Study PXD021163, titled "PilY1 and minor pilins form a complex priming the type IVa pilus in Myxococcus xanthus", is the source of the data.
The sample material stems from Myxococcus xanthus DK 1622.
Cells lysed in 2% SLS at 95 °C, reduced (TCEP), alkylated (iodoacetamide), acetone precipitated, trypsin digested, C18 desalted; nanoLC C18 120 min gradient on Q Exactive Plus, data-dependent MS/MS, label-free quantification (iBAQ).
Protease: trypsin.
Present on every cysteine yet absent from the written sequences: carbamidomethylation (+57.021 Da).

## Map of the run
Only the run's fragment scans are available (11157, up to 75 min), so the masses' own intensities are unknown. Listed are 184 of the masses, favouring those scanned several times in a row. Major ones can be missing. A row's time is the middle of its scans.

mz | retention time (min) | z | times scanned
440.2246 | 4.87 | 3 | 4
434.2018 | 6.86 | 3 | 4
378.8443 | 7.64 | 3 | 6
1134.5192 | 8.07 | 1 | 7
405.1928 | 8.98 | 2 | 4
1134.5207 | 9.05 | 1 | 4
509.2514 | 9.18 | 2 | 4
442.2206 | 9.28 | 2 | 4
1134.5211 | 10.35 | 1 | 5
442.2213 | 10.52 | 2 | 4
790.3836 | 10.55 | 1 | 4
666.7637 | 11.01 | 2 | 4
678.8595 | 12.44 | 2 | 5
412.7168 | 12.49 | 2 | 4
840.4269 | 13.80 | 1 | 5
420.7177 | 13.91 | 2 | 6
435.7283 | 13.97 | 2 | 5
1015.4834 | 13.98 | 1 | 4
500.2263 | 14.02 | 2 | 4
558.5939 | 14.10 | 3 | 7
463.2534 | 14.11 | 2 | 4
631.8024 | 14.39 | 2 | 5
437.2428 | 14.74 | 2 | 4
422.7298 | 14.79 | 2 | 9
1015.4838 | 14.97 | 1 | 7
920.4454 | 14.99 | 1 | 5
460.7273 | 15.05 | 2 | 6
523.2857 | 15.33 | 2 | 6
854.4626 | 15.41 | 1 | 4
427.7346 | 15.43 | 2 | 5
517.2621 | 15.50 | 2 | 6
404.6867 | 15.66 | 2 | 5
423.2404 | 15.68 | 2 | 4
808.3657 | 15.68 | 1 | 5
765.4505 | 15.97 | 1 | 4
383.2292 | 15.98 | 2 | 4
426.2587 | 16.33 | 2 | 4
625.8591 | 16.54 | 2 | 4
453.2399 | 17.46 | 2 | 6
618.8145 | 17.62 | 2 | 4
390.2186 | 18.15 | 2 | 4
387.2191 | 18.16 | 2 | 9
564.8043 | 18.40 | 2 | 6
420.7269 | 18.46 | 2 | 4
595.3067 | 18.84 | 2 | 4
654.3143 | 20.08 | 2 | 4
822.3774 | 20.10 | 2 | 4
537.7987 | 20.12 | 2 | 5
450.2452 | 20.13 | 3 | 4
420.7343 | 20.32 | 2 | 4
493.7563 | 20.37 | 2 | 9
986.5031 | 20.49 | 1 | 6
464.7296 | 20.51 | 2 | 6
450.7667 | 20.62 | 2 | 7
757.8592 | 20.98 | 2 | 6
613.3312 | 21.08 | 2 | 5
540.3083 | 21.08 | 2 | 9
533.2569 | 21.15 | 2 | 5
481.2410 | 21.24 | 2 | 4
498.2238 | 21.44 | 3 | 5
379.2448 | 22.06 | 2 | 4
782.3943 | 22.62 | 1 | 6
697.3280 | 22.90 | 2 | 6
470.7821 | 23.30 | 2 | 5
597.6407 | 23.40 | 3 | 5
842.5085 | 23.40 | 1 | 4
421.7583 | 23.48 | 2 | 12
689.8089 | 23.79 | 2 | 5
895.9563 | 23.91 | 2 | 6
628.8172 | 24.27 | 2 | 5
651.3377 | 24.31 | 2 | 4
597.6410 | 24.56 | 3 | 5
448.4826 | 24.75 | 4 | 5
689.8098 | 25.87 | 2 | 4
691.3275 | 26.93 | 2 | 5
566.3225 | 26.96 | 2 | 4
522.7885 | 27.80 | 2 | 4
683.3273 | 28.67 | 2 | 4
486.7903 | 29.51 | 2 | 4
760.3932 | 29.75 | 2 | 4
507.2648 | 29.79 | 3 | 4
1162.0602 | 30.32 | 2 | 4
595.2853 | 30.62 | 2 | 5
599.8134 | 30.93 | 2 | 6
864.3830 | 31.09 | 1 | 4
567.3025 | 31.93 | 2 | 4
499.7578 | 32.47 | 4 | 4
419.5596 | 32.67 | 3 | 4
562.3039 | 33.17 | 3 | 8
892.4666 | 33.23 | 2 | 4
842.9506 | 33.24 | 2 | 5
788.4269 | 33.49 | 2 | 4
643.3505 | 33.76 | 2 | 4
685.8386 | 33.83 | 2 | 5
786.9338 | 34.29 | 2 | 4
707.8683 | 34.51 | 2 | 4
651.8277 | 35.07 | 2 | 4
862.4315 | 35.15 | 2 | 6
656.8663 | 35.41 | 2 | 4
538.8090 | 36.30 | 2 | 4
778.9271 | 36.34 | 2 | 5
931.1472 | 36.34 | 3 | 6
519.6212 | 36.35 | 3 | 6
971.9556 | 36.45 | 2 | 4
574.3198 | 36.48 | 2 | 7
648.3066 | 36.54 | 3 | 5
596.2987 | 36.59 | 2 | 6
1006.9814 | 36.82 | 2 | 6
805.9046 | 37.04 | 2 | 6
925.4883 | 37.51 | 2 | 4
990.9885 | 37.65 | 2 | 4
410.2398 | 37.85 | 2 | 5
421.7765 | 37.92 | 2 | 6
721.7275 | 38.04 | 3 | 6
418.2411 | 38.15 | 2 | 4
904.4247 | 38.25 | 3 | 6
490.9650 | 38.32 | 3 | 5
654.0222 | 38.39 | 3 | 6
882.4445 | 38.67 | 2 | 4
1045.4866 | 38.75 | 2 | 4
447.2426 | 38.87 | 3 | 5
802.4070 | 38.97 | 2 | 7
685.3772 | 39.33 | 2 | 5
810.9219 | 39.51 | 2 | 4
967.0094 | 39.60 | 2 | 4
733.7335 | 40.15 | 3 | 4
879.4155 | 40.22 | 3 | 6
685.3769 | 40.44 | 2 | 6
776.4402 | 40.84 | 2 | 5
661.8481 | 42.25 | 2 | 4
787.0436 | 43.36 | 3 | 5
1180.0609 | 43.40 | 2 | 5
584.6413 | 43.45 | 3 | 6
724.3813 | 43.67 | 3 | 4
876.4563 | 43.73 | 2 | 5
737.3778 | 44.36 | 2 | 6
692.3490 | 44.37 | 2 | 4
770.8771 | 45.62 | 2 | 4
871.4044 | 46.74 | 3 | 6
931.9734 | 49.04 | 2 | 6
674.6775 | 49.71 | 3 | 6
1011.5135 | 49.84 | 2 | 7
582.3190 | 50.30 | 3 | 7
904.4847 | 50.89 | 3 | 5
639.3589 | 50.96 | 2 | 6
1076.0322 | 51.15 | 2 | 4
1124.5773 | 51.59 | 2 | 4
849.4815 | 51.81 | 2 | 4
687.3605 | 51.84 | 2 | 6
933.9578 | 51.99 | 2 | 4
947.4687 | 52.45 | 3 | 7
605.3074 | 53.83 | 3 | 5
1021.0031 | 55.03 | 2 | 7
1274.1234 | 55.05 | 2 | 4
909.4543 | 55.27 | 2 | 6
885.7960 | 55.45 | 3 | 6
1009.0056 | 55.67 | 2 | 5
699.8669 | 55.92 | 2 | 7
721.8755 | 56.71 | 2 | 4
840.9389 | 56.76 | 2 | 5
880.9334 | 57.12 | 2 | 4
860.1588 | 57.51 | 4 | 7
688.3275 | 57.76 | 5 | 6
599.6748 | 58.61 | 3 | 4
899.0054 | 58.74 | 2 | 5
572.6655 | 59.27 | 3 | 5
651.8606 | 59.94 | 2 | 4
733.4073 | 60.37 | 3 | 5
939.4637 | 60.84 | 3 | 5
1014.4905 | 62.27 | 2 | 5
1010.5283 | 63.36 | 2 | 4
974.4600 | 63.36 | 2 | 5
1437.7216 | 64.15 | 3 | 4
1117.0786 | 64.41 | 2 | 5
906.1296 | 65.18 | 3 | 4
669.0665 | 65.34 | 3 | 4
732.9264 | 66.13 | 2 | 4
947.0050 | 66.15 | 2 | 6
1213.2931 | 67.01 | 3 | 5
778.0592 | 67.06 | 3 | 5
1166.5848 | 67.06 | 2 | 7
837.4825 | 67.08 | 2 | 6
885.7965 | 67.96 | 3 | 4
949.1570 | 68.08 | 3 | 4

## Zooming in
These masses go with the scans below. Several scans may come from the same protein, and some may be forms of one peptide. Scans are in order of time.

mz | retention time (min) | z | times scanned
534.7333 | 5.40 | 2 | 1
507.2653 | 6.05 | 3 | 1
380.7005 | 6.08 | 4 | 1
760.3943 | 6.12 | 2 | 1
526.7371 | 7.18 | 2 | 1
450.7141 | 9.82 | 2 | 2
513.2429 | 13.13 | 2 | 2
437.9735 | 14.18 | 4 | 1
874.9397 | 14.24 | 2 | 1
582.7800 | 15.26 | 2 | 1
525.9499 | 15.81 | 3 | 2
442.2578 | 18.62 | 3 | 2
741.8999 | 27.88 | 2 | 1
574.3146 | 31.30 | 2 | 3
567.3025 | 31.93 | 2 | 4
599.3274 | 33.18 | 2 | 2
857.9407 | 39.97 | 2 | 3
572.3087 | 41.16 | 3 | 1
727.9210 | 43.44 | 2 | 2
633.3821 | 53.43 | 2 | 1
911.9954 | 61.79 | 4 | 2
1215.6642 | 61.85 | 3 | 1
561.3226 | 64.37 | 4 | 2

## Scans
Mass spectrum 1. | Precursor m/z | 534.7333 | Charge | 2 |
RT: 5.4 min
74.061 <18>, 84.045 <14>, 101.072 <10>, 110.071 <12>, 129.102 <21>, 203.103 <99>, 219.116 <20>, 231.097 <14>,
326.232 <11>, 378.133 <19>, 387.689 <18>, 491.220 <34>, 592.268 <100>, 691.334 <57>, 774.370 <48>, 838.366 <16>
Explained peaks: 74.061 -> a1, 84.045 -> immonium E-H2O, 203.103 -> a2, 231.097 -> b2, 378.133 -> b3, 491.220 -> y4, 592.268 -> y5, 691.334 -> y6, 774.370 -> y7-CH4SO, 838.366 -> y7
Top candidate: TEM[Oxidation]VTDNSR
Conf.: near certain
Not ruled out: nothing close

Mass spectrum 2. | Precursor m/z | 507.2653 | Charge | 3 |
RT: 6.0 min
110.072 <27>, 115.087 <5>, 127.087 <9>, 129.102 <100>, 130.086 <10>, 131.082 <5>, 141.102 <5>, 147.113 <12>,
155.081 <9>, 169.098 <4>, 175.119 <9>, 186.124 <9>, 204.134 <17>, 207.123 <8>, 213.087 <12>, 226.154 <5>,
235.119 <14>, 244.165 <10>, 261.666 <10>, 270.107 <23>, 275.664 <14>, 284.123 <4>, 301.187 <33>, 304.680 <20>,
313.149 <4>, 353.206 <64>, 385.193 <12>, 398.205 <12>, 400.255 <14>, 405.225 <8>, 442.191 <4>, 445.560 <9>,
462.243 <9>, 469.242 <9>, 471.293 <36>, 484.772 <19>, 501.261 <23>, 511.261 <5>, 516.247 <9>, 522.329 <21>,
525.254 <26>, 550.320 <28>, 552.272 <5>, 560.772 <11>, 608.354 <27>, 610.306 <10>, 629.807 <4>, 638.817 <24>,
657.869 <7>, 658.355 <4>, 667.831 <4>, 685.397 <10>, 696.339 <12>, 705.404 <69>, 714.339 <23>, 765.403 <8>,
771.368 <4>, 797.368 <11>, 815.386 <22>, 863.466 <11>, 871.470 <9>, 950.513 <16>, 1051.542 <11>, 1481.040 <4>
Explained peaks: 110.072 -> immonium H, 127.087 -> int(GP-CO), 129.102 -> y1-H2O, 130.086 -> y1-NH3, 147.113 -> y1, 155.081 -> int(GP), 169.098 -> b2-NH3, 186.124 -> b2, 207.123 -> int(PH-CO), 213.087 -> int(PD), 226.154 -> y2-H2O, 235.119 -> int(PH), 244.165 -> y2, 270.107 -> int(GPD), 284.123 -> int(PDA), 301.187 -> y3, 304.680 -> y6²⁺, 353.206 -> y7²⁺, 398.205 -> b4, 400.255 -> y4, 405.225 -> int(PHAV), 445.560 -> y14³⁺, 462.243 -> int(PHAVG), 469.242 -> b5, 471.293 -> y5, 501.261 -> parent-H2O³⁺, 516.247 -> b11-H2O²⁺, 525.254 -> b11²⁺, 552.272 -> b6-H2O, 560.772 -> b12²⁺, 608.354 -> y6, 610.306 -> b13²⁺, 629.807 -> b14-H2O²⁺, 638.817 -> b14²⁺, 667.831 -> y14²⁺, 696.339 -> y15²⁺, 705.404 -> y7, 714.339 -> b8, 797.368 -> b9-H2O, 815.386 -> b9, 863.466 -> y9, 950.513 -> y10, 1051.542 -> y11
Top candidate: KGPDATSGTPHAVGPK
Conf.: near certain
Not ruled out: nothing close

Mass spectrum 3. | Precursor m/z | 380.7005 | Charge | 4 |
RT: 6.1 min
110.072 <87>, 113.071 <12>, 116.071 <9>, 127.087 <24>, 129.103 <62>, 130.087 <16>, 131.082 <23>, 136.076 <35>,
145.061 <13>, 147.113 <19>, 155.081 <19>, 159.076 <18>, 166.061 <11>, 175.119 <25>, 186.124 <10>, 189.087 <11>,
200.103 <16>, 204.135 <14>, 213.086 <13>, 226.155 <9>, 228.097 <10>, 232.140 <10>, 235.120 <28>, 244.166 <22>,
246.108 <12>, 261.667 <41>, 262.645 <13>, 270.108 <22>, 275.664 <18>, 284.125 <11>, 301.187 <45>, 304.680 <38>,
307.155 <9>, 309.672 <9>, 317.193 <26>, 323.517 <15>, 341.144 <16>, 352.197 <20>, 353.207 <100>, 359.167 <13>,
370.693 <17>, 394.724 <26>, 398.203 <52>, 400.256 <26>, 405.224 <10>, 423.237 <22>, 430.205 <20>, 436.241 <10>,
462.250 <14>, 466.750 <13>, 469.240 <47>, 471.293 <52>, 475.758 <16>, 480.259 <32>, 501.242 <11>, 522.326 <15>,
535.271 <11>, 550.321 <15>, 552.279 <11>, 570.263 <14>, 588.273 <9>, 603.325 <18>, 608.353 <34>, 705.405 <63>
The same neutral mass as scan 2, in a different charge state and at about the same time. The peaks in common include scan 2's y2, y3, y4, y5, y6, y6²⁺, y7 and y7²⁺.
Explained peaks: 110.072 -> immonium H, 127.087 -> int(GP-CO), 129.103 -> y1-H2O, 130.087 -> y1-NH3, 131.082 -> int(GT-CO), 145.061 -> int(SG), 147.113 -> y1, 155.081 -> int(GP), 159.076 -> int(GT), 186.124 -> b2, 189.087 -> int(TS), 213.086 -> int(PD), 226.155 -> y2-H2O, 228.097 -> int(TSG-H2O), 235.120 -> int(PH), 244.166 -> y2, 246.108 -> int(TSG), 270.108 -> int(GPD), 284.125 -> int(PDA), 301.187 -> y3, 304.680 -> y6²⁺, 341.144 -> int(GPDA), 353.207 -> y7²⁺, 394.724 -> y8-H2O²⁺, 398.203 -> b4, 400.256 -> y4, 405.224 -> int(PHAV), 423.237 -> y9-H2O²⁺, 466.750 -> y10-H2O²⁺, 469.240 -> b5, 471.293 -> y5, 475.758 -> y10²⁺, 552.279 -> b6-H2O, 608.353 -> y6, 705.405 -> y7
Top candidate: KGPDATSGTPHAVGPK
Conf.: near certain
Not ruled out: nothing close

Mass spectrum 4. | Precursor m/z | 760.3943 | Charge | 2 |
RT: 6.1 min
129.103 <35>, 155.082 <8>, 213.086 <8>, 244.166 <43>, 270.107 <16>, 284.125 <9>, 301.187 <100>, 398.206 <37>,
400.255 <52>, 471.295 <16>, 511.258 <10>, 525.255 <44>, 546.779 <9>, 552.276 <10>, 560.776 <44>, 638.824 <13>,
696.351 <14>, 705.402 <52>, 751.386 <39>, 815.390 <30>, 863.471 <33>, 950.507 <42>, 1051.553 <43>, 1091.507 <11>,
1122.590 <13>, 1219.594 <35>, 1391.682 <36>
Same neutral mass as scan 2, at another charge and at about the same time. Recurring here: that scan's y3, y4, y5, y7, y9, y10, y11 and y15²⁺.
Explained peaks: 129.103 -> y1-H2O, 155.082 -> int(GP), 213.086 -> int(PD), 244.166 -> y2, 270.107 -> int(GPD), 284.125 -> int(PDA), 301.187 -> y3, 398.206 -> b4, 400.255 -> y4, 471.295 -> y5, 525.255 -> b11²⁺, 552.276 -> b6-H2O, 560.776 -> b12²⁺, 638.824 -> b14²⁺, 696.351 -> y15²⁺, 705.402 -> y7, 751.386 -> parent-H2O²⁺, 815.390 -> b9, 863.471 -> y9, 950.507 -> y10, 1051.553 -> y11, 1122.590 -> y12, 1219.594 -> b13, 1391.682 -> y15
Top candidate: KGPDATSGTPHAVGPK
Conf.: near certain
Not ruled out: nothing close

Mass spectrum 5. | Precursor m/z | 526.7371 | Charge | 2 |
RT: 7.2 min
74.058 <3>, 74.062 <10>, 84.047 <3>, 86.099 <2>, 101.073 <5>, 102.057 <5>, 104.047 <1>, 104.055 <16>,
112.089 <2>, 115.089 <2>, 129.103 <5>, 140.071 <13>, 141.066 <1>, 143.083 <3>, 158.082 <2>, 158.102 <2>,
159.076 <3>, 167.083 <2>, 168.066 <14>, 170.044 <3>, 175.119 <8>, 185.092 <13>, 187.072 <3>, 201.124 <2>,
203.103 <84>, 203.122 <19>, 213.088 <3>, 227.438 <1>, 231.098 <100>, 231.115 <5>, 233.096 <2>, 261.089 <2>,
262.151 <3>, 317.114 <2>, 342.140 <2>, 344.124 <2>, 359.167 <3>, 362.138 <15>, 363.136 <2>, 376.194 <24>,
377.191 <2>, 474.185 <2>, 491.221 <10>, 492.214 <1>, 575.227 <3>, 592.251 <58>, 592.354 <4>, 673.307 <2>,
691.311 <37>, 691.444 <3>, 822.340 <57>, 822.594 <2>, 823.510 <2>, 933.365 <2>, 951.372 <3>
Relative to scan 1, the neutral mass is about 15.99 Da lighter. The peaks in common include scan 1's b2 and y4. Moved by the same mass: that scan's b3 to 362.138.
Explained peaks: 104.055 -> immonium M, 175.119 -> y1, 201.124 -> int(VT), 203.103 -> a2, 203.122 -> int(MV-CO), 213.088 -> b2-H2O, 231.098 -> b2, 231.115 -> int(MV), 233.096 -> int(EM-CO), 261.089 -> int(EM), 262.151 -> y2, 344.124 -> b3-H2O, 359.167 -> y3-NH3, 362.138 -> b3, 376.194 -> y3, 491.221 -> y4
Top candidate: TEMVTDNSR
Conf.: near certain
Not ruled out: nothing close

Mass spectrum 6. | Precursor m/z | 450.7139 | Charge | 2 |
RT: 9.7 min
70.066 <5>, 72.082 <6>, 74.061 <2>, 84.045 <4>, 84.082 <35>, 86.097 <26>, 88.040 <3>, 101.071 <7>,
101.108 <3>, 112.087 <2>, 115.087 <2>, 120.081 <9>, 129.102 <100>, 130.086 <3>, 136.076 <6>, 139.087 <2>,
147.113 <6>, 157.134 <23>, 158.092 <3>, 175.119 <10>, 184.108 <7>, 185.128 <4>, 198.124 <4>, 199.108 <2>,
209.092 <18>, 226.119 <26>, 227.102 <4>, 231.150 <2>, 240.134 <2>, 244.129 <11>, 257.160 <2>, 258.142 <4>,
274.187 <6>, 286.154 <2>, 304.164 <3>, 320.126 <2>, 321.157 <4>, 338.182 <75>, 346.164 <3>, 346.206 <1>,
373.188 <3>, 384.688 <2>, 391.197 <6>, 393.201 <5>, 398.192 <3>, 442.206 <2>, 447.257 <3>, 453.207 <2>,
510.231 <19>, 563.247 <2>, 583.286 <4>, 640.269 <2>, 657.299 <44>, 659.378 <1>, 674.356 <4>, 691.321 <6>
Explained peaks: 84.082 -> immonium K-NH3, 88.040 -> a1, 101.108 -> immonium K, 112.087 -> immonium R-NH3, 120.081 -> immonium F, 136.076 -> immonium Y, 158.092 -> y1-NH3, 175.119 -> y1, 226.119 -> b2-H2O, 227.102 -> b2-NH3, 244.129 -> b2, 320.126 -> int(FGD), 321.157 -> y2-NH3, 338.182 -> y2, 373.188 -> b3-H2O, 384.688 -> y6-NH3²⁺, 391.197 -> b3, 393.201 -> y6²⁺, 453.207 -> y3, 510.231 -> y4, 563.247 -> b5, 640.269 -> y5-NH3, 657.299 -> y5
Top candidate: DKFGDYR
Conf.: near certain
Not ruled out: nothing close

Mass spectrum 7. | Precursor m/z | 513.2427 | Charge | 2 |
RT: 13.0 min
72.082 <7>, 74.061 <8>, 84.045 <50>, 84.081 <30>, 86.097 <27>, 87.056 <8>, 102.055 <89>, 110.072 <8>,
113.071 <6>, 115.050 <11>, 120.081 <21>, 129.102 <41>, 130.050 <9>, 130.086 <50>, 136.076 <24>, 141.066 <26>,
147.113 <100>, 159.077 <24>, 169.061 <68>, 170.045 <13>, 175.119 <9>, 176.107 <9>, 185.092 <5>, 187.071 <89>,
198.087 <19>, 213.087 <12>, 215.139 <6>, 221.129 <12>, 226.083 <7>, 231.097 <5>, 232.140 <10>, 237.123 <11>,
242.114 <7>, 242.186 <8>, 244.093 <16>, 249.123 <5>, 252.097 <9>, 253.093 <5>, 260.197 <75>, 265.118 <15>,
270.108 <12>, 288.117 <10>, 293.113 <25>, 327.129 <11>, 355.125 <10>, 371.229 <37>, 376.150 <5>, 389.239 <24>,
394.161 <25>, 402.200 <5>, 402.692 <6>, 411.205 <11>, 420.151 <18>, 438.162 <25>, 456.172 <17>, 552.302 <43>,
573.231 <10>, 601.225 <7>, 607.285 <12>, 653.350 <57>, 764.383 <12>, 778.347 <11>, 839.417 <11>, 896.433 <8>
Explained peaks: 74.061 -> immonium T, 84.045 -> immonium E-H2O, 84.081 -> immonium K-NH3, 86.097 -> immonium L/I, 87.056 -> int(GG-CO), 102.055 -> a1, 115.050 -> int(GG), 129.102 -> y1-H2O, 130.086 -> y1-NH3, 136.076 -> immonium Y, 147.113 -> y1, 159.077 -> a2, 169.061 -> b2-H2O, 187.071 -> b2, 213.087 -> int(ET-H2O), 226.083 -> b3-H2O, 231.097 -> int(ET), 237.123 -> int(TY-CO), 242.186 -> y2-H2O, 244.093 -> b3, 260.197 -> y2, 265.118 -> int(TY), 270.108 -> int(GET-H2O), 288.117 -> int(GET), 293.113 -> int(YE), 355.125 -> b4-H2O, 371.229 -> y3-H2O, 376.150 -> int(ETY-H2O), 389.239 -> y3, 394.161 -> int(ETY), 411.205 -> y7-H2O²⁺, 456.172 -> b5-H2O, 552.302 -> y4, 653.350 -> y5, 764.383 -> y6-H2O, 839.417 -> y7, 896.433 -> y8
Top candidate: EGGETYEIK
Conf.: near certain
Not ruled out: nothing close

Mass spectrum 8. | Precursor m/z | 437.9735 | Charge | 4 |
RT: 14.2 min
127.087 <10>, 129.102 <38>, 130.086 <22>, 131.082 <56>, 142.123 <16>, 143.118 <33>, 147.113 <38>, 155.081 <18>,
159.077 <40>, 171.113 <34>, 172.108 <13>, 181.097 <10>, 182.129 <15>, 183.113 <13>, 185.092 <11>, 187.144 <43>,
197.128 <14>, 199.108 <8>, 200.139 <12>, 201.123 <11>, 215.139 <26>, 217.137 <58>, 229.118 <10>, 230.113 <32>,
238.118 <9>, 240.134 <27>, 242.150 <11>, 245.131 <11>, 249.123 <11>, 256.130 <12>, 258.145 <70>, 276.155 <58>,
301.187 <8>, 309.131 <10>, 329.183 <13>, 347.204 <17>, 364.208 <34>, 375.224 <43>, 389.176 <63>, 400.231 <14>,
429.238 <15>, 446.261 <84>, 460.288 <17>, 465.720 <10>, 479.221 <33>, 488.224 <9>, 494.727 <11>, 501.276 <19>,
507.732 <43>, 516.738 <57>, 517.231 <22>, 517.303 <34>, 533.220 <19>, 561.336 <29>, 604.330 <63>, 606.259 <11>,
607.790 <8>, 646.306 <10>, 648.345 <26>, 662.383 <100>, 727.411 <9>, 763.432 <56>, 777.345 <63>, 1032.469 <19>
Explained peaks: 129.102 -> y1-H2O, 130.086 -> y1-NH3, 131.082 -> int(TG-CO), 143.118 -> int(GI-CO), 147.113 -> y1, 159.077 -> int(TG), 171.113 -> int(GI), 181.097 -> int(PT-H2O), 183.113 -> int(LS-H2O), 199.108 -> int(PT), 201.123 -> int(LS), 217.137 -> a2, 229.118 -> int(VE), 230.113 -> int(SAA), 238.118 -> int(PTG-H2O), 242.150 -> int(AAV), 245.131 -> b2, 256.130 -> int(PTG), 258.145 -> y2-H2O, 276.155 -> y2, 309.131 -> int(HGN), 329.183 -> int(GISA), 375.224 -> y3, 389.176 -> b7²⁺, 429.238 -> y4-NH3, 446.261 -> y4, 479.221 -> b9-H2O²⁺, 488.224 -> b9²⁺, 507.732 -> b10-H2O²⁺, 516.738 -> b10²⁺, 517.303 -> y5, 604.330 -> y6, 607.790 -> b12-H2O²⁺, 777.345 -> b7, 1032.469 -> b10
Top candidate: MLSHHGNPTGISAAVEK
Conf.: near certain
Not ruled out: nothing close
Looks chimeric with: ITTTLATR, 2+, precursor 438.76. Ions: 215.139 -> b2, 347.204 -> y3, 460.288 -> y4, 561.336 -> y5, 662.383 -> y6, 763.432 -> y7

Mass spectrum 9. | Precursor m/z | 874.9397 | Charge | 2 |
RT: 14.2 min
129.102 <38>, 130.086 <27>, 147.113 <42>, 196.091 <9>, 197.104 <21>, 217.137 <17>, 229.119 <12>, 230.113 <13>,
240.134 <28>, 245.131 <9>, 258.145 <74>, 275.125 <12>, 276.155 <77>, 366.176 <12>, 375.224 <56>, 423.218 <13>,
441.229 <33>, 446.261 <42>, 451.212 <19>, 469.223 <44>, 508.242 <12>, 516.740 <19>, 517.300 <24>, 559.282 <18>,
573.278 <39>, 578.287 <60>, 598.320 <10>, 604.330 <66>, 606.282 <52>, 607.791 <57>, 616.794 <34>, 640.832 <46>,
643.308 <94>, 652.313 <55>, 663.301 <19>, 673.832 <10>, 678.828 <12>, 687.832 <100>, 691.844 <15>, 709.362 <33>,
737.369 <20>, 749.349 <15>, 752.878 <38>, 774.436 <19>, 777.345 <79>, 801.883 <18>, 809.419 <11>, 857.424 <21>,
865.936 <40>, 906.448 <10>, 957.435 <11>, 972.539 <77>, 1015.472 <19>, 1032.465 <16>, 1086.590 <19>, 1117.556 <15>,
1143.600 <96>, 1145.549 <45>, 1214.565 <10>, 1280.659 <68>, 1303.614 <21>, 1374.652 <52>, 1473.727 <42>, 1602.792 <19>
The same neutral mass as scan 8, at another charge and at about the same time. Shared peaks include scan 8's b10, b10²⁺, y1, y2, y3, y4, y5 and y6.
Explained peaks: 129.102 -> y1-H2O, 130.086 -> y1-NH3, 147.113 -> y1, 217.137 -> a2, 229.119 -> int(VE), 230.113 -> int(SAA), 245.131 -> b2, 258.145 -> y2-H2O, 275.125 -> int(HH), 276.155 -> y2, 375.224 -> y3, 441.229 -> a4, 446.261 -> y4, 451.212 -> b4-H2O, 469.223 -> b4, 516.740 -> b10²⁺, 517.300 -> y5, 573.278 -> b11²⁺, 578.287 -> a5, 604.330 -> y6, 606.282 -> b5, 607.791 -> b12-H2O²⁺, 616.794 -> b12²⁺, 640.832 -> y13²⁺, 643.308 -> b13-H2O²⁺, 652.313 -> b13²⁺, 663.301 -> b6, 678.828 -> b14-H2O²⁺, 687.832 -> b14²⁺, 709.362 -> y14²⁺, 737.369 -> b15²⁺, 749.349 -> a7, 752.878 -> y15²⁺, 774.436 -> y8, 777.345 -> b7, 801.883 -> b16²⁺, 809.419 -> y16²⁺, 865.936 -> parent-H2O²⁺, 957.435 -> b9-H2O, 972.539 -> y10, 1032.465 -> b10, 1086.590 -> y11, 1117.556 -> a11, 1143.600 -> y12, 1145.549 -> b11, 1214.565 -> b12-H2O, 1280.659 -> y13, 1303.614 -> b13, 1374.652 -> b14, 1473.727 -> b15
Top candidate: MLSHHGNPTGISAAVEK
Conf.: near certain
Not ruled out: nothing close

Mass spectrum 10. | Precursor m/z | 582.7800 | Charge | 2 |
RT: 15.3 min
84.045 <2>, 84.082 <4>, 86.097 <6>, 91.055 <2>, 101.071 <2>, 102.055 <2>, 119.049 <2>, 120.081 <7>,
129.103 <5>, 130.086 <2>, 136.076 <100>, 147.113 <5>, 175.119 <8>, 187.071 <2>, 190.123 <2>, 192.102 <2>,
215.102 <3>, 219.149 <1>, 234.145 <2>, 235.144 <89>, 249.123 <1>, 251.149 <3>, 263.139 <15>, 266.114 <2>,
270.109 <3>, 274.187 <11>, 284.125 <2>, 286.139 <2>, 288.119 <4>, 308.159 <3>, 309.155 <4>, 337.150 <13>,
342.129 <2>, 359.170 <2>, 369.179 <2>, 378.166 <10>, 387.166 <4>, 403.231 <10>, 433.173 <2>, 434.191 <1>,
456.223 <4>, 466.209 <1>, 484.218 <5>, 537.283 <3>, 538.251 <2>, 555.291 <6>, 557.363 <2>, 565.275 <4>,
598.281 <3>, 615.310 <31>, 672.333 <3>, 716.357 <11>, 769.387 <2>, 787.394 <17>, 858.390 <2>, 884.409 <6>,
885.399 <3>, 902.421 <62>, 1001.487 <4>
Explained peaks: 84.045 -> immonium E-H2O, 102.055 -> immonium E, 136.076 -> immonium Y, 175.119 -> y1, 187.071 -> int(DA), 215.102 -> int(VD), 235.144 -> a2, 263.139 -> b2, 270.109 -> int(DAT-H2O), 274.187 -> y2, 286.139 -> int(VDA), 288.119 -> int(DAT), 308.159 -> y5²⁺, 342.129 -> int(PDE), 378.166 -> b3, 403.231 -> y3, 598.281 -> y5-NH3, 615.310 -> y5, 716.357 -> y6, 769.387 -> y7-H2O, 787.394 -> y7, 884.409 -> y8-H2O, 885.399 -> y8-NH3, 902.421 -> y8, 1001.487 -> y9
Top candidate: YVDATPDEVR
Conf.: near certain
Not ruled out: nothing close

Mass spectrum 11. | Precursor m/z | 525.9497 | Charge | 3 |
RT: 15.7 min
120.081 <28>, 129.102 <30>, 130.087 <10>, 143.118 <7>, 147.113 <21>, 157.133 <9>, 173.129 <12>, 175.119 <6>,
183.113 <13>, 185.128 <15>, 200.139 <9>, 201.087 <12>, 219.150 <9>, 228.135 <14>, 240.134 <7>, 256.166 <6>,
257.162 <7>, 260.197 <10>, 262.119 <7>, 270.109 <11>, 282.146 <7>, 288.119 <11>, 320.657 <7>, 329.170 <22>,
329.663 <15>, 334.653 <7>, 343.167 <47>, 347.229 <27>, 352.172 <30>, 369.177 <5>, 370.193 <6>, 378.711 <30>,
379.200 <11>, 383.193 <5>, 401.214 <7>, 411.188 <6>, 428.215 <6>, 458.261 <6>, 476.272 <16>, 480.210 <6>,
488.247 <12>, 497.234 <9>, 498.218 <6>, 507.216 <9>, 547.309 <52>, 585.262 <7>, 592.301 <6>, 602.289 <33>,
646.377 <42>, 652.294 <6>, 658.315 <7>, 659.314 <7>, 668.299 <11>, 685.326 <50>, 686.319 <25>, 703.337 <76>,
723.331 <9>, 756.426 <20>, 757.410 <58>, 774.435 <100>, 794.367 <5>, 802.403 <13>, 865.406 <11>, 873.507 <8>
Explained peaks: 120.081 -> b2-H2O²⁺, 129.102 -> y1-H2O, 130.087 -> y1-NH3, 147.113 -> y1, 200.139 -> int(VQ-CO), 201.087 -> int(AE), 228.135 -> int(VQ), 240.134 -> b2-NH3, 257.162 -> b2, 260.197 -> y2, 270.109 -> int(AES-H2O), 288.119 -> int(AES), 343.167 -> b7-H2O²⁺, 347.229 -> y3, 352.172 -> b7²⁺, 401.214 -> b4, 428.215 -> int(QVAE), 458.261 -> y4-H2O, 476.272 -> y4, 488.247 -> b5, 547.309 -> y5, 585.262 -> b6-NH3, 602.289 -> b6, 646.377 -> y6, 685.326 -> b7-H2O, 703.337 -> b7, 756.426 -> y7-H2O, 757.410 -> y7-NH3, 774.435 -> y7, 802.403 -> b8, 873.507 -> y8
Top candidate: KQSGSNTVQVAESIK
Conf.: near certain
Not ruled out: nothing close

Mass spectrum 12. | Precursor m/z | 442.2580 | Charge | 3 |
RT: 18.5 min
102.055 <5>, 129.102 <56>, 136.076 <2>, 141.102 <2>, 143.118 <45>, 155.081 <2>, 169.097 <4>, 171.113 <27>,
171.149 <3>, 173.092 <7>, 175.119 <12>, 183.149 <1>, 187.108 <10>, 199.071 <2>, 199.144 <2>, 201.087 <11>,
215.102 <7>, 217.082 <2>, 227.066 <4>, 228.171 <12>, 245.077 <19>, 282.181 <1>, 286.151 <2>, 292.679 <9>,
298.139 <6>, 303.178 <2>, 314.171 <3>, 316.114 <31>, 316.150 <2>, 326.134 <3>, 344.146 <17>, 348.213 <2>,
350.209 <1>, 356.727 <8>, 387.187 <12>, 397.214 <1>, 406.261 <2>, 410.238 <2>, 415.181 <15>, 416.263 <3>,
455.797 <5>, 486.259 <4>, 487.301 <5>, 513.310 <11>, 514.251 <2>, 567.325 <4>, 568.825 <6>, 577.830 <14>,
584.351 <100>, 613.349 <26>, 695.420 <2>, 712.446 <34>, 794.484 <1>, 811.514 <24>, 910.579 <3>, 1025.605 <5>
Explained peaks: 102.055 -> immonium E, 141.102 -> int(PA-CO), 143.118 -> a2, 169.097 -> int(PA), 171.113 -> b2, 171.149 -> int(VV-CO), 173.092 -> int(AE-CO), 175.119 -> y1, 187.108 -> int(DV-CO), 199.144 -> int(VV), 201.087 -> int(AE), 215.102 -> int(DV), 217.082 -> int(ED-CO), 227.066 -> int(ED-H2O), 228.171 -> int(VK), 245.077 -> int(ED), 282.181 -> int(PAL), 286.151 -> y2-NH3, 292.679 -> y5²⁺, 303.178 -> y2, 314.171 -> int(DVV), 316.114 -> int(AED), 326.134 -> int(EDV-H2O), 344.146 -> int(EDV), 348.213 -> y6-NH3²⁺, 356.727 -> y6²⁺, 387.187 -> a4, 406.261 -> y7²⁺, 410.238 -> int(PALQ), 415.181 -> b4, 416.263 -> y3, 455.797 -> y8²⁺, 486.259 -> a5, 487.301 -> y4, 513.310 -> y9²⁺, 514.251 -> b5, 567.325 -> y5-NH3, 568.825 -> y10-H2O²⁺, 577.830 -> y10²⁺, 584.351 -> y5, 613.349 -> y11²⁺, 695.420 -> y6-NH3, 712.446 -> y6, 794.484 -> y7-NH3, 811.514 -> y7, 910.579 -> y8, 1025.605 -> y9
Top candidate: VAEDVVKPALQR
Conf.: near certain
Not ruled out: nothing close

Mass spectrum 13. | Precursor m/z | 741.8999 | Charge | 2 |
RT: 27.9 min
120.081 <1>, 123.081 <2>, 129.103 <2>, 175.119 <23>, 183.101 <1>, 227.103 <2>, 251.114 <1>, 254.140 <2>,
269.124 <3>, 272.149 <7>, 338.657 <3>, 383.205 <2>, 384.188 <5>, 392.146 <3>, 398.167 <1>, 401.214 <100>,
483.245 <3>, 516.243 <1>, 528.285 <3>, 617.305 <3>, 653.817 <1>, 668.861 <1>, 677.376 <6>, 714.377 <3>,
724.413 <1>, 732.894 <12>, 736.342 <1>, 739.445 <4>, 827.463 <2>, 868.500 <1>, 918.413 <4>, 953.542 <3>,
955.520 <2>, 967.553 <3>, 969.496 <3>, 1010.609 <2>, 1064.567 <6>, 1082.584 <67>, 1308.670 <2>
Explained peaks: 175.119 -> y1, 227.103 -> int(PE), 269.124 -> b2-NH3, 383.205 -> y3-H2O, 384.188 -> y3-NH3, 398.167 -> b3-NH3, 401.214 -> y3, 516.243 -> y4, 528.285 -> b4, 668.861 -> y11-NH3²⁺, 677.376 -> y11²⁺, 714.377 -> y6, 732.894 -> parent-H2O²⁺, 827.463 -> y7, 868.500 -> b7, 955.520 -> y8, 967.553 -> b8, 1064.567 -> b9-H2O, 1082.584 -> b9, 1308.670 -> b11
Top candidate: EREIQIVVDPER
Conf.: near certain
Not ruled out: nothing close

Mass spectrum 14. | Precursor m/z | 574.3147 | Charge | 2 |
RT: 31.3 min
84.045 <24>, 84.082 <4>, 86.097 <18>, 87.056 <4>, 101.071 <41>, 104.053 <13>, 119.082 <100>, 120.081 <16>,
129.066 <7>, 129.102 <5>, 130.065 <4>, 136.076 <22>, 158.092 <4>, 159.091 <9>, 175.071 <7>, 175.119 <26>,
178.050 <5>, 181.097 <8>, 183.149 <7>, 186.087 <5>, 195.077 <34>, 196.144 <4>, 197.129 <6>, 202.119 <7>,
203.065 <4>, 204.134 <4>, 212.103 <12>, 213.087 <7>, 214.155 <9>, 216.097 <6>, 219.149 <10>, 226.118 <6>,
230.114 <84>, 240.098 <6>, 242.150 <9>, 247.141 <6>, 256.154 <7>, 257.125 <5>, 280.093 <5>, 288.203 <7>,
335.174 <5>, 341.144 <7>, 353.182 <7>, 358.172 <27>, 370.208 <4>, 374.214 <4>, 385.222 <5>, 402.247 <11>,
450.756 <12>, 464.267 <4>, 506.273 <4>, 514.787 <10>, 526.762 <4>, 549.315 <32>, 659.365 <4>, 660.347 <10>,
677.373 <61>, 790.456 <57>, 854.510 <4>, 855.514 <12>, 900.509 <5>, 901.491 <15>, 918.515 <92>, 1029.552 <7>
Explained peaks: 84.045 -> immonium Q-NH3, 86.097 -> immonium L/I, 87.056 -> immonium N, 101.071 -> immonium Q, 120.081 -> immonium F, 158.092 -> y1-NH3, 175.119 -> y1, 202.119 -> a2, 212.103 -> b2-H2O, 213.087 -> b2-NH3, 214.155 -> int(QI-CO), 230.114 -> b2, 242.150 -> int(QI), 257.125 -> int(QQ), 288.203 -> y2, 341.144 -> b3-NH3, 358.172 -> b3, 370.208 -> int(QQI), 385.222 -> y3-NH3, 402.247 -> y3, 549.315 -> y4, 660.347 -> y5-NH3, 677.373 -> y5, 790.456 -> y6, 901.491 -> y7-NH3, 918.515 -> y7, 1029.552 -> y8-NH3
Top candidate: TQQIQFNLR
Conf.: near certain
Not ruled out: nothing close

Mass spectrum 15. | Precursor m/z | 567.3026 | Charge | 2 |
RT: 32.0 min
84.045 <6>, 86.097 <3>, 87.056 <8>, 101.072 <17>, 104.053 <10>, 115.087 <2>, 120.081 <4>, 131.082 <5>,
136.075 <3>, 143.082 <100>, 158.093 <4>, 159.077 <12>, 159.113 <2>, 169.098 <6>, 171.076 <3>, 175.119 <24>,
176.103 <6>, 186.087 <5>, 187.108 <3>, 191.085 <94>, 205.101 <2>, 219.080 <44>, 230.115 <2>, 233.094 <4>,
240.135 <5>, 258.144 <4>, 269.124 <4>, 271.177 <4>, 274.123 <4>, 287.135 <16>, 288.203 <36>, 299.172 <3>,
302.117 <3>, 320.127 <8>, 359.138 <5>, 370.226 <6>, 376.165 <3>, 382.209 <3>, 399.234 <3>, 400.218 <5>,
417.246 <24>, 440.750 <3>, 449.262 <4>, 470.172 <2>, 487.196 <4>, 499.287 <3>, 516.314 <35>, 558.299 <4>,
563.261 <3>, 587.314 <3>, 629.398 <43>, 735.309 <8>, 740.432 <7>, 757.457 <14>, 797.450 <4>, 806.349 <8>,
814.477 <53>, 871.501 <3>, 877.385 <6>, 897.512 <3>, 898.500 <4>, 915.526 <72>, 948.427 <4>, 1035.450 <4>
Explained peaks: 84.045 -> immonium E-H2O, 86.097 -> immonium L/I, 101.072 -> immonium Q, 104.053 -> immonium M, 131.082 -> int(TG-CO), 158.093 -> y1-NH3, 159.077 -> int(TG), 175.119 -> y1, 186.087 -> int(GQ), 191.085 -> a2, 205.101 -> int(MT-CO), 219.080 -> b2, 233.094 -> int(MT), 269.124 -> int(TGQ-H2O), 271.177 -> y2-NH3, 287.135 -> int(TGQ), 288.203 -> y2, 299.172 -> int(GQL), 302.117 -> b3-H2O, 320.127 -> b3, 359.138 -> b4-H2O, 370.226 -> y6-H2O²⁺, 399.234 -> y3-H2O, 400.218 -> y3-NH3, 417.246 -> y3, 449.262 -> y8-H2O²⁺, 487.196 -> b5-H2O, 499.287 -> y4-NH3, 516.314 -> y4, 558.299 -> parent-H2O²⁺, 629.398 -> y5, 740.432 -> y6-NH3, 757.457 -> y6, 797.450 -> y7-NH3, 814.477 -> y7, 897.512 -> y8-H2O, 898.500 -> y8-NH3, 915.526 -> y8
Top candidate: SMTGQLVELR
Conf.: near certain
Not ruled out: nothing close
Looks chimeric with: VSAAAGDCEVR, 2+, precursor 567.76. Ions: 187.108 -> b2, 258.144 -> b3, 563.261 -> y4, 735.309 -> y6, 806.349 -> y7, 877.385 -> y8, 948.427 -> y9, 1035.450 -> y10

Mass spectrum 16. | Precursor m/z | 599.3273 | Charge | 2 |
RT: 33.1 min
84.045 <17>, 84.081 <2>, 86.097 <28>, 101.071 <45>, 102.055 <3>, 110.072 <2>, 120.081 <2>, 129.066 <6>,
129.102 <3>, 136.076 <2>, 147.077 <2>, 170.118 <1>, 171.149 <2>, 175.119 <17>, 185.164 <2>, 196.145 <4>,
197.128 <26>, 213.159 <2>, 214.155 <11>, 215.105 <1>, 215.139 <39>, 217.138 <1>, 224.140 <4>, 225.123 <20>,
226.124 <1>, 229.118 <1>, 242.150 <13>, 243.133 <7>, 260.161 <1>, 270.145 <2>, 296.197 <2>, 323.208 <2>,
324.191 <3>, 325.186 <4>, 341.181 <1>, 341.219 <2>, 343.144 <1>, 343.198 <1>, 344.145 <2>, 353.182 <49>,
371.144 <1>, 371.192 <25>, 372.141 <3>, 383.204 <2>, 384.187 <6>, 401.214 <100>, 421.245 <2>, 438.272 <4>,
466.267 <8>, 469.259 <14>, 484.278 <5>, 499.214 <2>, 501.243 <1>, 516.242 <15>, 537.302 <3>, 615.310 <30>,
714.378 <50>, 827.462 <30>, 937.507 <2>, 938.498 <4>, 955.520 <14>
Against scan 13, this peptide measures about 285.15 Da lighter. The peaks in common include that scan's y1, y3, y4, y6, y7 and y8. Moved by the same mass: that scan's b4 to 243.133 (b2 here).
Explained peaks: 84.045 -> immonium E-H2O, 86.097 -> immonium L/I, 101.071 -> immonium Q, 102.055 -> a1, 175.119 -> y1, 185.164 -> int(IV-CO), 213.159 -> int(IV), 214.155 -> int(IQ-CO), 215.105 -> int(VD), 215.139 -> a2, 225.123 -> b2-H2O, 242.150 -> int(IQ), 243.133 -> b2, 341.219 -> int(QIV), 343.198 -> a3, 353.182 -> b3-H2O, 371.192 -> b3, 383.204 -> y3-H2O, 384.187 -> y3-NH3, 401.214 -> y3, 466.267 -> b4-H2O, 469.259 -> y8-H2O²⁺, 484.278 -> b4, 499.214 -> y4-NH3, 516.242 -> y4, 615.310 -> y5, 714.378 -> y6, 827.462 -> y7, 937.507 -> y8-H2O, 938.498 -> y8-NH3, 955.520 -> y8
Top candidate: EIQIVVDPER
Conf.: near certain
Not ruled out: nothing close

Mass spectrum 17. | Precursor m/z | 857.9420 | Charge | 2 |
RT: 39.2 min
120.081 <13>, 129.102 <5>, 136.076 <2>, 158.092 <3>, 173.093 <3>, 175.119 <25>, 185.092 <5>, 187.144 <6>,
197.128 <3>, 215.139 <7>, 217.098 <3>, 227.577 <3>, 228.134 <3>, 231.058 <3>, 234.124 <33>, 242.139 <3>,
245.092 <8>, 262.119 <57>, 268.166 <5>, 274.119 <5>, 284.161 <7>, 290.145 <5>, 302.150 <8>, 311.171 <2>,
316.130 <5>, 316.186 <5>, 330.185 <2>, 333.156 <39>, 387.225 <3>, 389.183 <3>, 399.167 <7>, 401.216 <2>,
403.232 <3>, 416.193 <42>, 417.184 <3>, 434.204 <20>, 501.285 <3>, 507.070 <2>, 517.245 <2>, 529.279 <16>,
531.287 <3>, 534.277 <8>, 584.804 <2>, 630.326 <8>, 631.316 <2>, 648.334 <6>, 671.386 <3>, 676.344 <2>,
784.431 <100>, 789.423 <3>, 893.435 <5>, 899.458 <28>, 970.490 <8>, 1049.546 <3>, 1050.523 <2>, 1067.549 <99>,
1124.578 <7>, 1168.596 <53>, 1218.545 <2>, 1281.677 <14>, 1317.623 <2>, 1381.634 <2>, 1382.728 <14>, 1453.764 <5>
Explained peaks: 120.081 -> immonium F, 158.092 -> y1-NH3, 173.093 -> int(AT), 175.119 -> y1, 187.144 -> int(TI-CO), 197.128 -> int(PV), 215.139 -> int(TI), 228.134 -> int(VQ), 234.124 -> a2, 245.092 -> b2-NH3, 262.119 -> b2, 290.145 -> y2, 316.130 -> b3-NH3, 316.186 -> int(TIT), 333.156 -> b3, 387.225 -> int(ATIT), 403.232 -> y3, 416.193 -> b4-H2O, 434.204 -> b4, 529.279 -> b5-H2O, 531.287 -> y4, 534.277 -> y10²⁺, 584.804 -> y11²⁺, 630.326 -> b6-H2O, 648.334 -> b6, 784.431 -> y7, 899.458 -> y8, 970.490 -> y9, 1049.546 -> y10-H2O, 1050.523 -> y10-NH3, 1067.549 -> y10, 1168.596 -> y11, 1281.677 -> y12, 1382.728 -> y13, 1453.764 -> y14
Top candidate: NFATITPADGPVQIDR
Conf.: near certain
Not ruled out: nothing close

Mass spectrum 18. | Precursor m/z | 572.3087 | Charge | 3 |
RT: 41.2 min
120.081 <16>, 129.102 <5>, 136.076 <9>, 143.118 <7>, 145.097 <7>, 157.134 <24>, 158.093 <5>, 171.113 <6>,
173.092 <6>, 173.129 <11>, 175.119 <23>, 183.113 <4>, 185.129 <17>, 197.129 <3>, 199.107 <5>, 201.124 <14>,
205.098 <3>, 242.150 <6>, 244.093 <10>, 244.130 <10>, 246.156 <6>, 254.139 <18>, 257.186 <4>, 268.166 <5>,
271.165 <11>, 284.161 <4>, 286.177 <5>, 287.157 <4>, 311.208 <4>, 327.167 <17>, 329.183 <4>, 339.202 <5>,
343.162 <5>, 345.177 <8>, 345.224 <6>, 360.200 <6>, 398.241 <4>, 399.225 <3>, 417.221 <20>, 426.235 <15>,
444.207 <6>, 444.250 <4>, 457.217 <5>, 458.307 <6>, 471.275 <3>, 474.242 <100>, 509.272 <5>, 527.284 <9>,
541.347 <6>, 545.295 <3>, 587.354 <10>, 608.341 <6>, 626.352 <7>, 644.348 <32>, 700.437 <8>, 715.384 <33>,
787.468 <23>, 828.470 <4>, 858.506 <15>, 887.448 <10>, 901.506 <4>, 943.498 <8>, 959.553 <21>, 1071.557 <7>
Explained peaks: 143.118 -> int(AV-CO), 157.134 -> int(IA-CO), 158.093 -> y1-NH3, 171.113 -> int(AV), 173.129 -> int(VT-CO), 175.119 -> y1, 183.113 -> int(VT-H2O), 185.129 -> int(IA), 201.124 -> int(VT), 242.150 -> int(AAV), 244.093 -> int(QD), 244.130 -> b3, 246.156 -> y2, 287.157 -> y7²⁺, 327.167 -> b4-H2O, 329.183 -> int(TVQ), 343.162 -> int(VQD), 345.177 -> b4, 360.200 -> y4, 417.221 -> y5, 426.235 -> b5-H2O, 444.207 -> int(TVQD), 444.250 -> b5, 457.217 -> y6-NH3, 474.242 -> y6, 527.284 -> b6-H2O, 545.295 -> b6, 626.352 -> b7-H2O, 644.348 -> y8, 715.384 -> y9, 828.470 -> y10, 887.448 -> b9, 943.498 -> y11
Top candidate: SGVTVTVQDIAAVGGGGAR
Conf.: near certain
Not ruled out: nothing close

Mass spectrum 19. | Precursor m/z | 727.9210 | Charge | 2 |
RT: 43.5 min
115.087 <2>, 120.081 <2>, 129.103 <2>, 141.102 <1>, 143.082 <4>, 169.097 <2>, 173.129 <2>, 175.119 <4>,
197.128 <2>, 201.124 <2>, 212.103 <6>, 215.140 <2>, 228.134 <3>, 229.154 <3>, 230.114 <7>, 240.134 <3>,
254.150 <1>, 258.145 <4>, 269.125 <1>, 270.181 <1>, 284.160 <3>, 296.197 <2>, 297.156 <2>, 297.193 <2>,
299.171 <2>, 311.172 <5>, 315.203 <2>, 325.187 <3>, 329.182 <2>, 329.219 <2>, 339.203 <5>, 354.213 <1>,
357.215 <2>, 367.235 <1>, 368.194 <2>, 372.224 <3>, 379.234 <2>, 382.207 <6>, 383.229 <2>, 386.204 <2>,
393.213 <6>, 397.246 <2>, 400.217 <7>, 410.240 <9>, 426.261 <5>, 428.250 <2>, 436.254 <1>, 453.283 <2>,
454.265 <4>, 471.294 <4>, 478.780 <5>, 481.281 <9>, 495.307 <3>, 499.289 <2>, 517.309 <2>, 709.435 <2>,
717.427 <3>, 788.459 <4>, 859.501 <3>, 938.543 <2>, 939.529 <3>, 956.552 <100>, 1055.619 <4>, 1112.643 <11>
Explained peaks: 115.087 -> a2, 141.102 -> int(PA-CO), 143.082 -> b2, 169.097 -> int(PA), 173.129 -> int(SL-CO), 175.119 -> y1, 197.128 -> int(VP), 201.124 -> int(SL), 212.103 -> b3-H2O, 215.140 -> int(TL), 230.114 -> b3, 240.134 -> int(PAA), 254.150 -> int(GVP), 258.145 -> int(SLG), 270.181 -> int(LGV), 325.187 -> b4-H2O, 329.182 -> int(ASLG), 339.203 -> int(VPAA), 357.215 -> int(SLGV), 367.235 -> int(LGVP), 372.224 -> y3-NH3, 382.207 -> b5-H2O, 400.217 -> b5, 471.294 -> a6, 478.780 -> y10²⁺, 481.281 -> b6-H2O, 499.289 -> b6, 517.309 -> y5, 717.427 -> y7, 788.459 -> y8, 859.501 -> y9, 939.529 -> y10-NH3, 956.552 -> y10, 1055.619 -> y11, 1112.643 -> y12
Top candidate: AASLGVPAASLGATLR
Conf.: near certain
Not ruled out: nothing close

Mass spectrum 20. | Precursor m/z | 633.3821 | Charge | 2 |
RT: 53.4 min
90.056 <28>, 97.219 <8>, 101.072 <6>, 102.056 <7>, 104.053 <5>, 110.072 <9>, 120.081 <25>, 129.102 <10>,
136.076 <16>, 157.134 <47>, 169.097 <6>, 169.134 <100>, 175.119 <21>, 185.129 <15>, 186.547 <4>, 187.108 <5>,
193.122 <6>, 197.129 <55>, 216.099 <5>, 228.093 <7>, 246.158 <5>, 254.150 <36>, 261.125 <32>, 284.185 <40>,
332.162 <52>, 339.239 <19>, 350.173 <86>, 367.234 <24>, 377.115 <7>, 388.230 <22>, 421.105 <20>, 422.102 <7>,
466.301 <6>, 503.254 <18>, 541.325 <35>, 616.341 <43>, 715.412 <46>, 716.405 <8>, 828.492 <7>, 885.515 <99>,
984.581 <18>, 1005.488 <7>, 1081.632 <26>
Explained peaks: 157.134 -> a2, 175.119 -> y1, 185.129 -> b2, 254.150 -> int(PVG), 367.234 -> int(LPVG), 388.230 -> y4, 466.301 -> int(PVGLV), 503.254 -> y5, 541.325 -> y11²⁺, 616.341 -> y6, 715.412 -> y7, 828.492 -> y8, 885.515 -> y9, 984.581 -> y10, 1081.632 -> y11
Top candidate: ALPVGLVIDVGGR
Conf.: near certain
Not ruled out: nothing close

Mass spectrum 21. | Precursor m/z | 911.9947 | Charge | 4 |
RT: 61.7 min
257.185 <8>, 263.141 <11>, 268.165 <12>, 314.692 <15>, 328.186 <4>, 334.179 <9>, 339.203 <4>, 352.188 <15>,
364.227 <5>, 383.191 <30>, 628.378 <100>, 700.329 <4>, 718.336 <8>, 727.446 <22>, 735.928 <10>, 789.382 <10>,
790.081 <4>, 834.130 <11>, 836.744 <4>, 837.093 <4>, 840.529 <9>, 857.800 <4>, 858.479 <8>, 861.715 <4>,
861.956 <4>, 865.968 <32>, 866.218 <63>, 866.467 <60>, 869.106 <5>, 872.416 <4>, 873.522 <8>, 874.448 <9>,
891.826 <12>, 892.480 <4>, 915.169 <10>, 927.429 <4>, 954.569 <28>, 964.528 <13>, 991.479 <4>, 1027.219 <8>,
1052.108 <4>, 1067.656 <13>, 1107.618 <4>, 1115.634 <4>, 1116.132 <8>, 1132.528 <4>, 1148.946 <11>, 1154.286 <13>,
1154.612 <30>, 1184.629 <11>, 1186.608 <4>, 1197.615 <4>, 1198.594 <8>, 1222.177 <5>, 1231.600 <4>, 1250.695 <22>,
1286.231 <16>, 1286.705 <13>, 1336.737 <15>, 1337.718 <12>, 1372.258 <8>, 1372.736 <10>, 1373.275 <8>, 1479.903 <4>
Explained peaks: 268.165 -> int(LPG), 314.692 -> y5²⁺, 339.203 -> b4, 364.227 -> y6²⁺, 383.191 -> int(PGID), 628.378 -> y5, 727.446 -> y6, 834.130 -> y23³⁺, 840.529 -> y7, 865.968 -> y33⁴⁺, 866.218 -> y33⁴⁺ M+1, 866.467 -> y33⁴⁺ M+2, 915.169 -> y26³⁺, 954.569 -> y8, 1067.656 -> y9, 1115.634 -> y19²⁺, 1116.132 -> y19²⁺ M+1, 1154.286 -> y33³⁺, 1154.612 -> y33³⁺ M+1, 1222.177 -> y22²⁺, 1250.695 -> y23²⁺, 1336.737 -> y25²⁺, 1372.258 -> y26²⁺, 1479.903 -> y13
Top candidate: ALPGIDSTFATAGGGVQEEVHKGELLINLVPLKDR
Conf.: very likely
Not ruled out: nothing close

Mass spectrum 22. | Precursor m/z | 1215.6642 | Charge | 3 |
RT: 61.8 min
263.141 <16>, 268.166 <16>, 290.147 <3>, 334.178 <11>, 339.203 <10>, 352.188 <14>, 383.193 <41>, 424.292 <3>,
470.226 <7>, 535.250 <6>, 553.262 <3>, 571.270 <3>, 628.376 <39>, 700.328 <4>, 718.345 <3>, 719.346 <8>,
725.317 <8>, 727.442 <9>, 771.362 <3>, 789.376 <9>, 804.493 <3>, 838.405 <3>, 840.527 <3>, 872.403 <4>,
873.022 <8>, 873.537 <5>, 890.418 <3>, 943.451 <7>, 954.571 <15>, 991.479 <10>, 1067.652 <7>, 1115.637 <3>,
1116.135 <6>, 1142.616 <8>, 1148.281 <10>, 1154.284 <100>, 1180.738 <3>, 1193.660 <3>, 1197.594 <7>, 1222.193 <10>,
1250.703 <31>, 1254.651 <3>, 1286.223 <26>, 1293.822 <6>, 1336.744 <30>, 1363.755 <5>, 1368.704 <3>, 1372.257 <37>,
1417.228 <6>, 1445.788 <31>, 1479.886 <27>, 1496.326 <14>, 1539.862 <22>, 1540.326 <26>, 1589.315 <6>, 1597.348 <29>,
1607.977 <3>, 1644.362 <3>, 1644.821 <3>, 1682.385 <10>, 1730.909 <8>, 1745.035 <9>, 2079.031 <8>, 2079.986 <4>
Same neutral mass as scan 21, in a different charge state and at about the same time. The peaks in common include scan 21's y9, y13, y19²⁺, y22²⁺, y23²⁺, y25²⁺, y26²⁺ and y33³⁺.
Explained peaks: 268.166 -> int(LPG), 290.147 -> y2, 339.203 -> b4, 383.193 -> int(PGID), 470.226 -> int(PGIDS), 571.270 -> int(PGIDST), 628.376 -> y5, 727.442 -> y6, 804.493 -> y14²⁺, 840.527 -> y7, 873.022 -> y15²⁺, 954.571 -> y8, 1067.652 -> y9, 1115.637 -> y19²⁺, 1116.135 -> y19²⁺ M+1, 1154.284 -> y33³⁺, 1180.738 -> y10, 1193.660 -> y21²⁺, 1222.193 -> y22²⁺, 1250.703 -> y23²⁺, 1286.223 -> y24²⁺, 1293.822 -> y11, 1336.744 -> y25²⁺, 1363.755 -> y26-NH3²⁺, 1372.257 -> y26²⁺, 1445.788 -> y27²⁺, 1479.886 -> y13, 1496.326 -> y28²⁺, 1597.348 -> y30²⁺, 1607.977 -> y14, 1682.385 -> y32²⁺, 1730.909 -> y33²⁺, 1745.035 -> y15
Top candidate: ALPGIDSTFATAGGGVQEEVHKGELLINLVPLKDR
Conf.: near certain
Not ruled out: nothing close

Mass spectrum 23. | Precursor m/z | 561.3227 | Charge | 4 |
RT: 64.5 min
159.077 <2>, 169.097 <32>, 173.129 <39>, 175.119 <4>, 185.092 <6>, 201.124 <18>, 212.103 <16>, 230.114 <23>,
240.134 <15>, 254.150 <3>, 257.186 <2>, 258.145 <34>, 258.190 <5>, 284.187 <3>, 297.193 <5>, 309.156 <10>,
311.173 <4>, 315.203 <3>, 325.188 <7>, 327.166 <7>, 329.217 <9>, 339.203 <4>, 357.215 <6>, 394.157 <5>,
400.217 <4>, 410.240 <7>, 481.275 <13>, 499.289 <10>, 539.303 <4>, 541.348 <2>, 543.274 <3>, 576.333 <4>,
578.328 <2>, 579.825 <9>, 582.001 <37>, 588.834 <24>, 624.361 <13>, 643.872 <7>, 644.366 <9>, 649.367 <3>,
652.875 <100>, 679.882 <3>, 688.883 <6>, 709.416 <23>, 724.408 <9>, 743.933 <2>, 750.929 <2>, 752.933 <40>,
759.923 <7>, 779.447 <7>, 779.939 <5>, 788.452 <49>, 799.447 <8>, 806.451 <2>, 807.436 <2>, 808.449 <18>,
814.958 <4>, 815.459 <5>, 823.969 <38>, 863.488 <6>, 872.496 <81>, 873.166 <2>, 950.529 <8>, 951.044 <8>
Compared with scan 19, this peptide measures about 787.43 Da heavier. Shared peaks include scan 19's b3, b5 and b6. Shifted by that mass, divided by the ion's charge: scan 19's y10²⁺ to 872.496 (y17²⁺ here).
Explained peaks: 159.077 -> int(AS), 169.097 -> int(PA), 173.129 -> int(SL-CO), 201.124 -> int(SL), 212.103 -> b3-H2O, 230.114 -> b3, 240.134 -> int(PAA), 254.150 -> int(GVP), 258.145 -> int(SLG), 325.188 -> b4-H2O, 327.166 -> int(PAAS), 339.203 -> int(VPAA), 357.215 -> int(SLGV), 400.217 -> b5, 481.275 -> b6-H2O, 499.289 -> b6, 578.328 -> b7-H2O, 582.001 -> y17³⁺, 624.361 -> y11²⁺, 643.872 -> y12-H2O²⁺, 644.366 -> y12-NH3²⁺, 649.367 -> b8-H2O, 652.875 -> y12²⁺, 709.416 -> y13²⁺, 724.408 -> y22³⁺, 743.933 -> y14-H2O²⁺, 752.933 -> y14²⁺, 779.447 -> y15-H2O²⁺, 779.939 -> y15-NH3²⁺, 788.452 -> y15²⁺, 806.451 -> y7, 807.436 -> b10-H2O, 814.958 -> y16-H2O²⁺, 815.459 -> y16-NH3²⁺, 823.969 -> y16²⁺, 863.488 -> y17-H2O²⁺, 872.496 -> y17²⁺
Top candidate: AASLGVPAASLGATLRAFLGRDK
Conf.: near certain
Not ruled out: nothing close

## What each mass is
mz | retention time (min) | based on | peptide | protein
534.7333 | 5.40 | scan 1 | TEM[Oxidation]VTDNSR | RND transporter, hydrophobe/amphiphile efflux-1 (HAE1) family (Q1D847)
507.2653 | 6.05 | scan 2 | KGPDATSGTPHAVGPK | RND transporter, hydrophobe/amphiphile efflux-1 (HAE1) family (Q1D847)
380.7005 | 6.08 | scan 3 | KGPDATSGTPHAVGPK | RND transporter, hydrophobe/amphiphile efflux-1 (HAE1) family (Q1D847)
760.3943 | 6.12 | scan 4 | KGPDATSGTPHAVGPK | RND transporter, hydrophobe/amphiphile efflux-1 (HAE1) family (Q1D847)
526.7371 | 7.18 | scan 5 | TEMVTDNSR | RND transporter, hydrophobe/amphiphile efflux-1 (HAE1) family (Q1D847)
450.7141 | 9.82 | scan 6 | DKFGDYR | RND transporter, hydrophobe/amphiphile efflux-1 (HAE1) family (Q1D847)
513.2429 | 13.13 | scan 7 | EGGETYEIK | RND transporter, hydrophobe/amphiphile efflux-1 (HAE1) family (Q1D847)
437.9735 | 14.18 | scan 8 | MLSHHGNPTGISAAVEK | RND transporter, hydrophobe/amphiphile efflux-1 (HAE1) family (Q1D847)
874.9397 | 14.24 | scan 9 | MLSHHGNPTGISAAVEK | RND transporter, hydrophobe/amphiphile efflux-1 (HAE1) family (Q1D847)
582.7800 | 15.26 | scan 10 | YVDATPDEVR | Lipoprotein, BMP family (Q1D0H4)
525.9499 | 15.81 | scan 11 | KQSGSNTVQVAESIK | RND transporter, hydrophobe/amphiphile efflux-1 (HAE1) family (Q1D847)
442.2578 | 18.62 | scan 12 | VAEDVVKPALQR | RND transporter, hydrophobe/amphiphile efflux-1 (HAE1) family (Q1D847)
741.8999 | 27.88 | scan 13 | EREIQIVVDPER | RND transporter, hydrophobe/amphiphile efflux-1 (HAE1) family (Q1D847)
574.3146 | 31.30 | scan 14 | TQQIQFNLR | RND transporter, hydrophobe/amphiphile efflux-1 (HAE1) family (Q1D847)
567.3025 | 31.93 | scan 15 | SMTGQLVELR | RND transporter, hydrophobe/amphiphile efflux-1 (HAE1) family (Q1D847)
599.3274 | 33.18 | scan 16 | EIQIVVDPER | RND transporter, hydrophobe/amphiphile efflux-1 (HAE1) family (Q1D847)
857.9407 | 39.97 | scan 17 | NFATITPADGPVQIDR | RND transporter, hydrophobe/amphiphile efflux-1 (HAE1) family (Q1D847)
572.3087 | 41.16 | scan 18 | SGVTVTVQDIAAVGGGGAR | RND transporter, hydrophobe/amphiphile efflux-1 (HAE1) family (Q1D847)
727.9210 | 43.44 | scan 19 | AASLGVPAASLGATLR | RND transporter, hydrophobe/amphiphile efflux-1 (HAE1) family (Q1D847)
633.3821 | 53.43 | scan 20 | ALPVGLVIDVGGR | Lipoprotein, BMP family (Q1D0H4)
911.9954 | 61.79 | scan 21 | ALPGIDSTFATAGGGVQEEVHKGELLINLVPLKDR | RND transporter, hydrophobe/amphiphile efflux-1 (HAE1) family (Q1D847)
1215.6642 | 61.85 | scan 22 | ALPGIDSTFATAGGGVQEEVHKGELLINLVPLKDR | RND transporter, hydrophobe/amphiphile efflux-1 (HAE1) family (Q1D847)
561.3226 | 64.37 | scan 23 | AASLGVPAASLGATLRAFLGRDK | RND transporter, hydrophobe/amphiphile efflux-1 (HAE1) family (Q1D847)

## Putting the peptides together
- Scans 1, 2, 3, 4, 5, 6, 7, 8, 9, 11, 12, 13, 14, 15, 16, 17, 18, 19, 21, 22 and 23: 16 peptides of RND transporter, hydrophobe/amphiphile efflux-1 (HAE1) family (MXAN_2967, Q1D847). These scans cover residues 153-164, 178-189, 283-297, 313-321, 485-501, 583-617, 636-663, 710-746, 767-792 and 1014-1029 of its 1046 residues.
- Scans 10 and 20: 2 peptides of Lipoprotein, BMP family (MXAN_5711, Q1D0H4). These scans cover residues 41-53 and 80-89 of its 396 residues.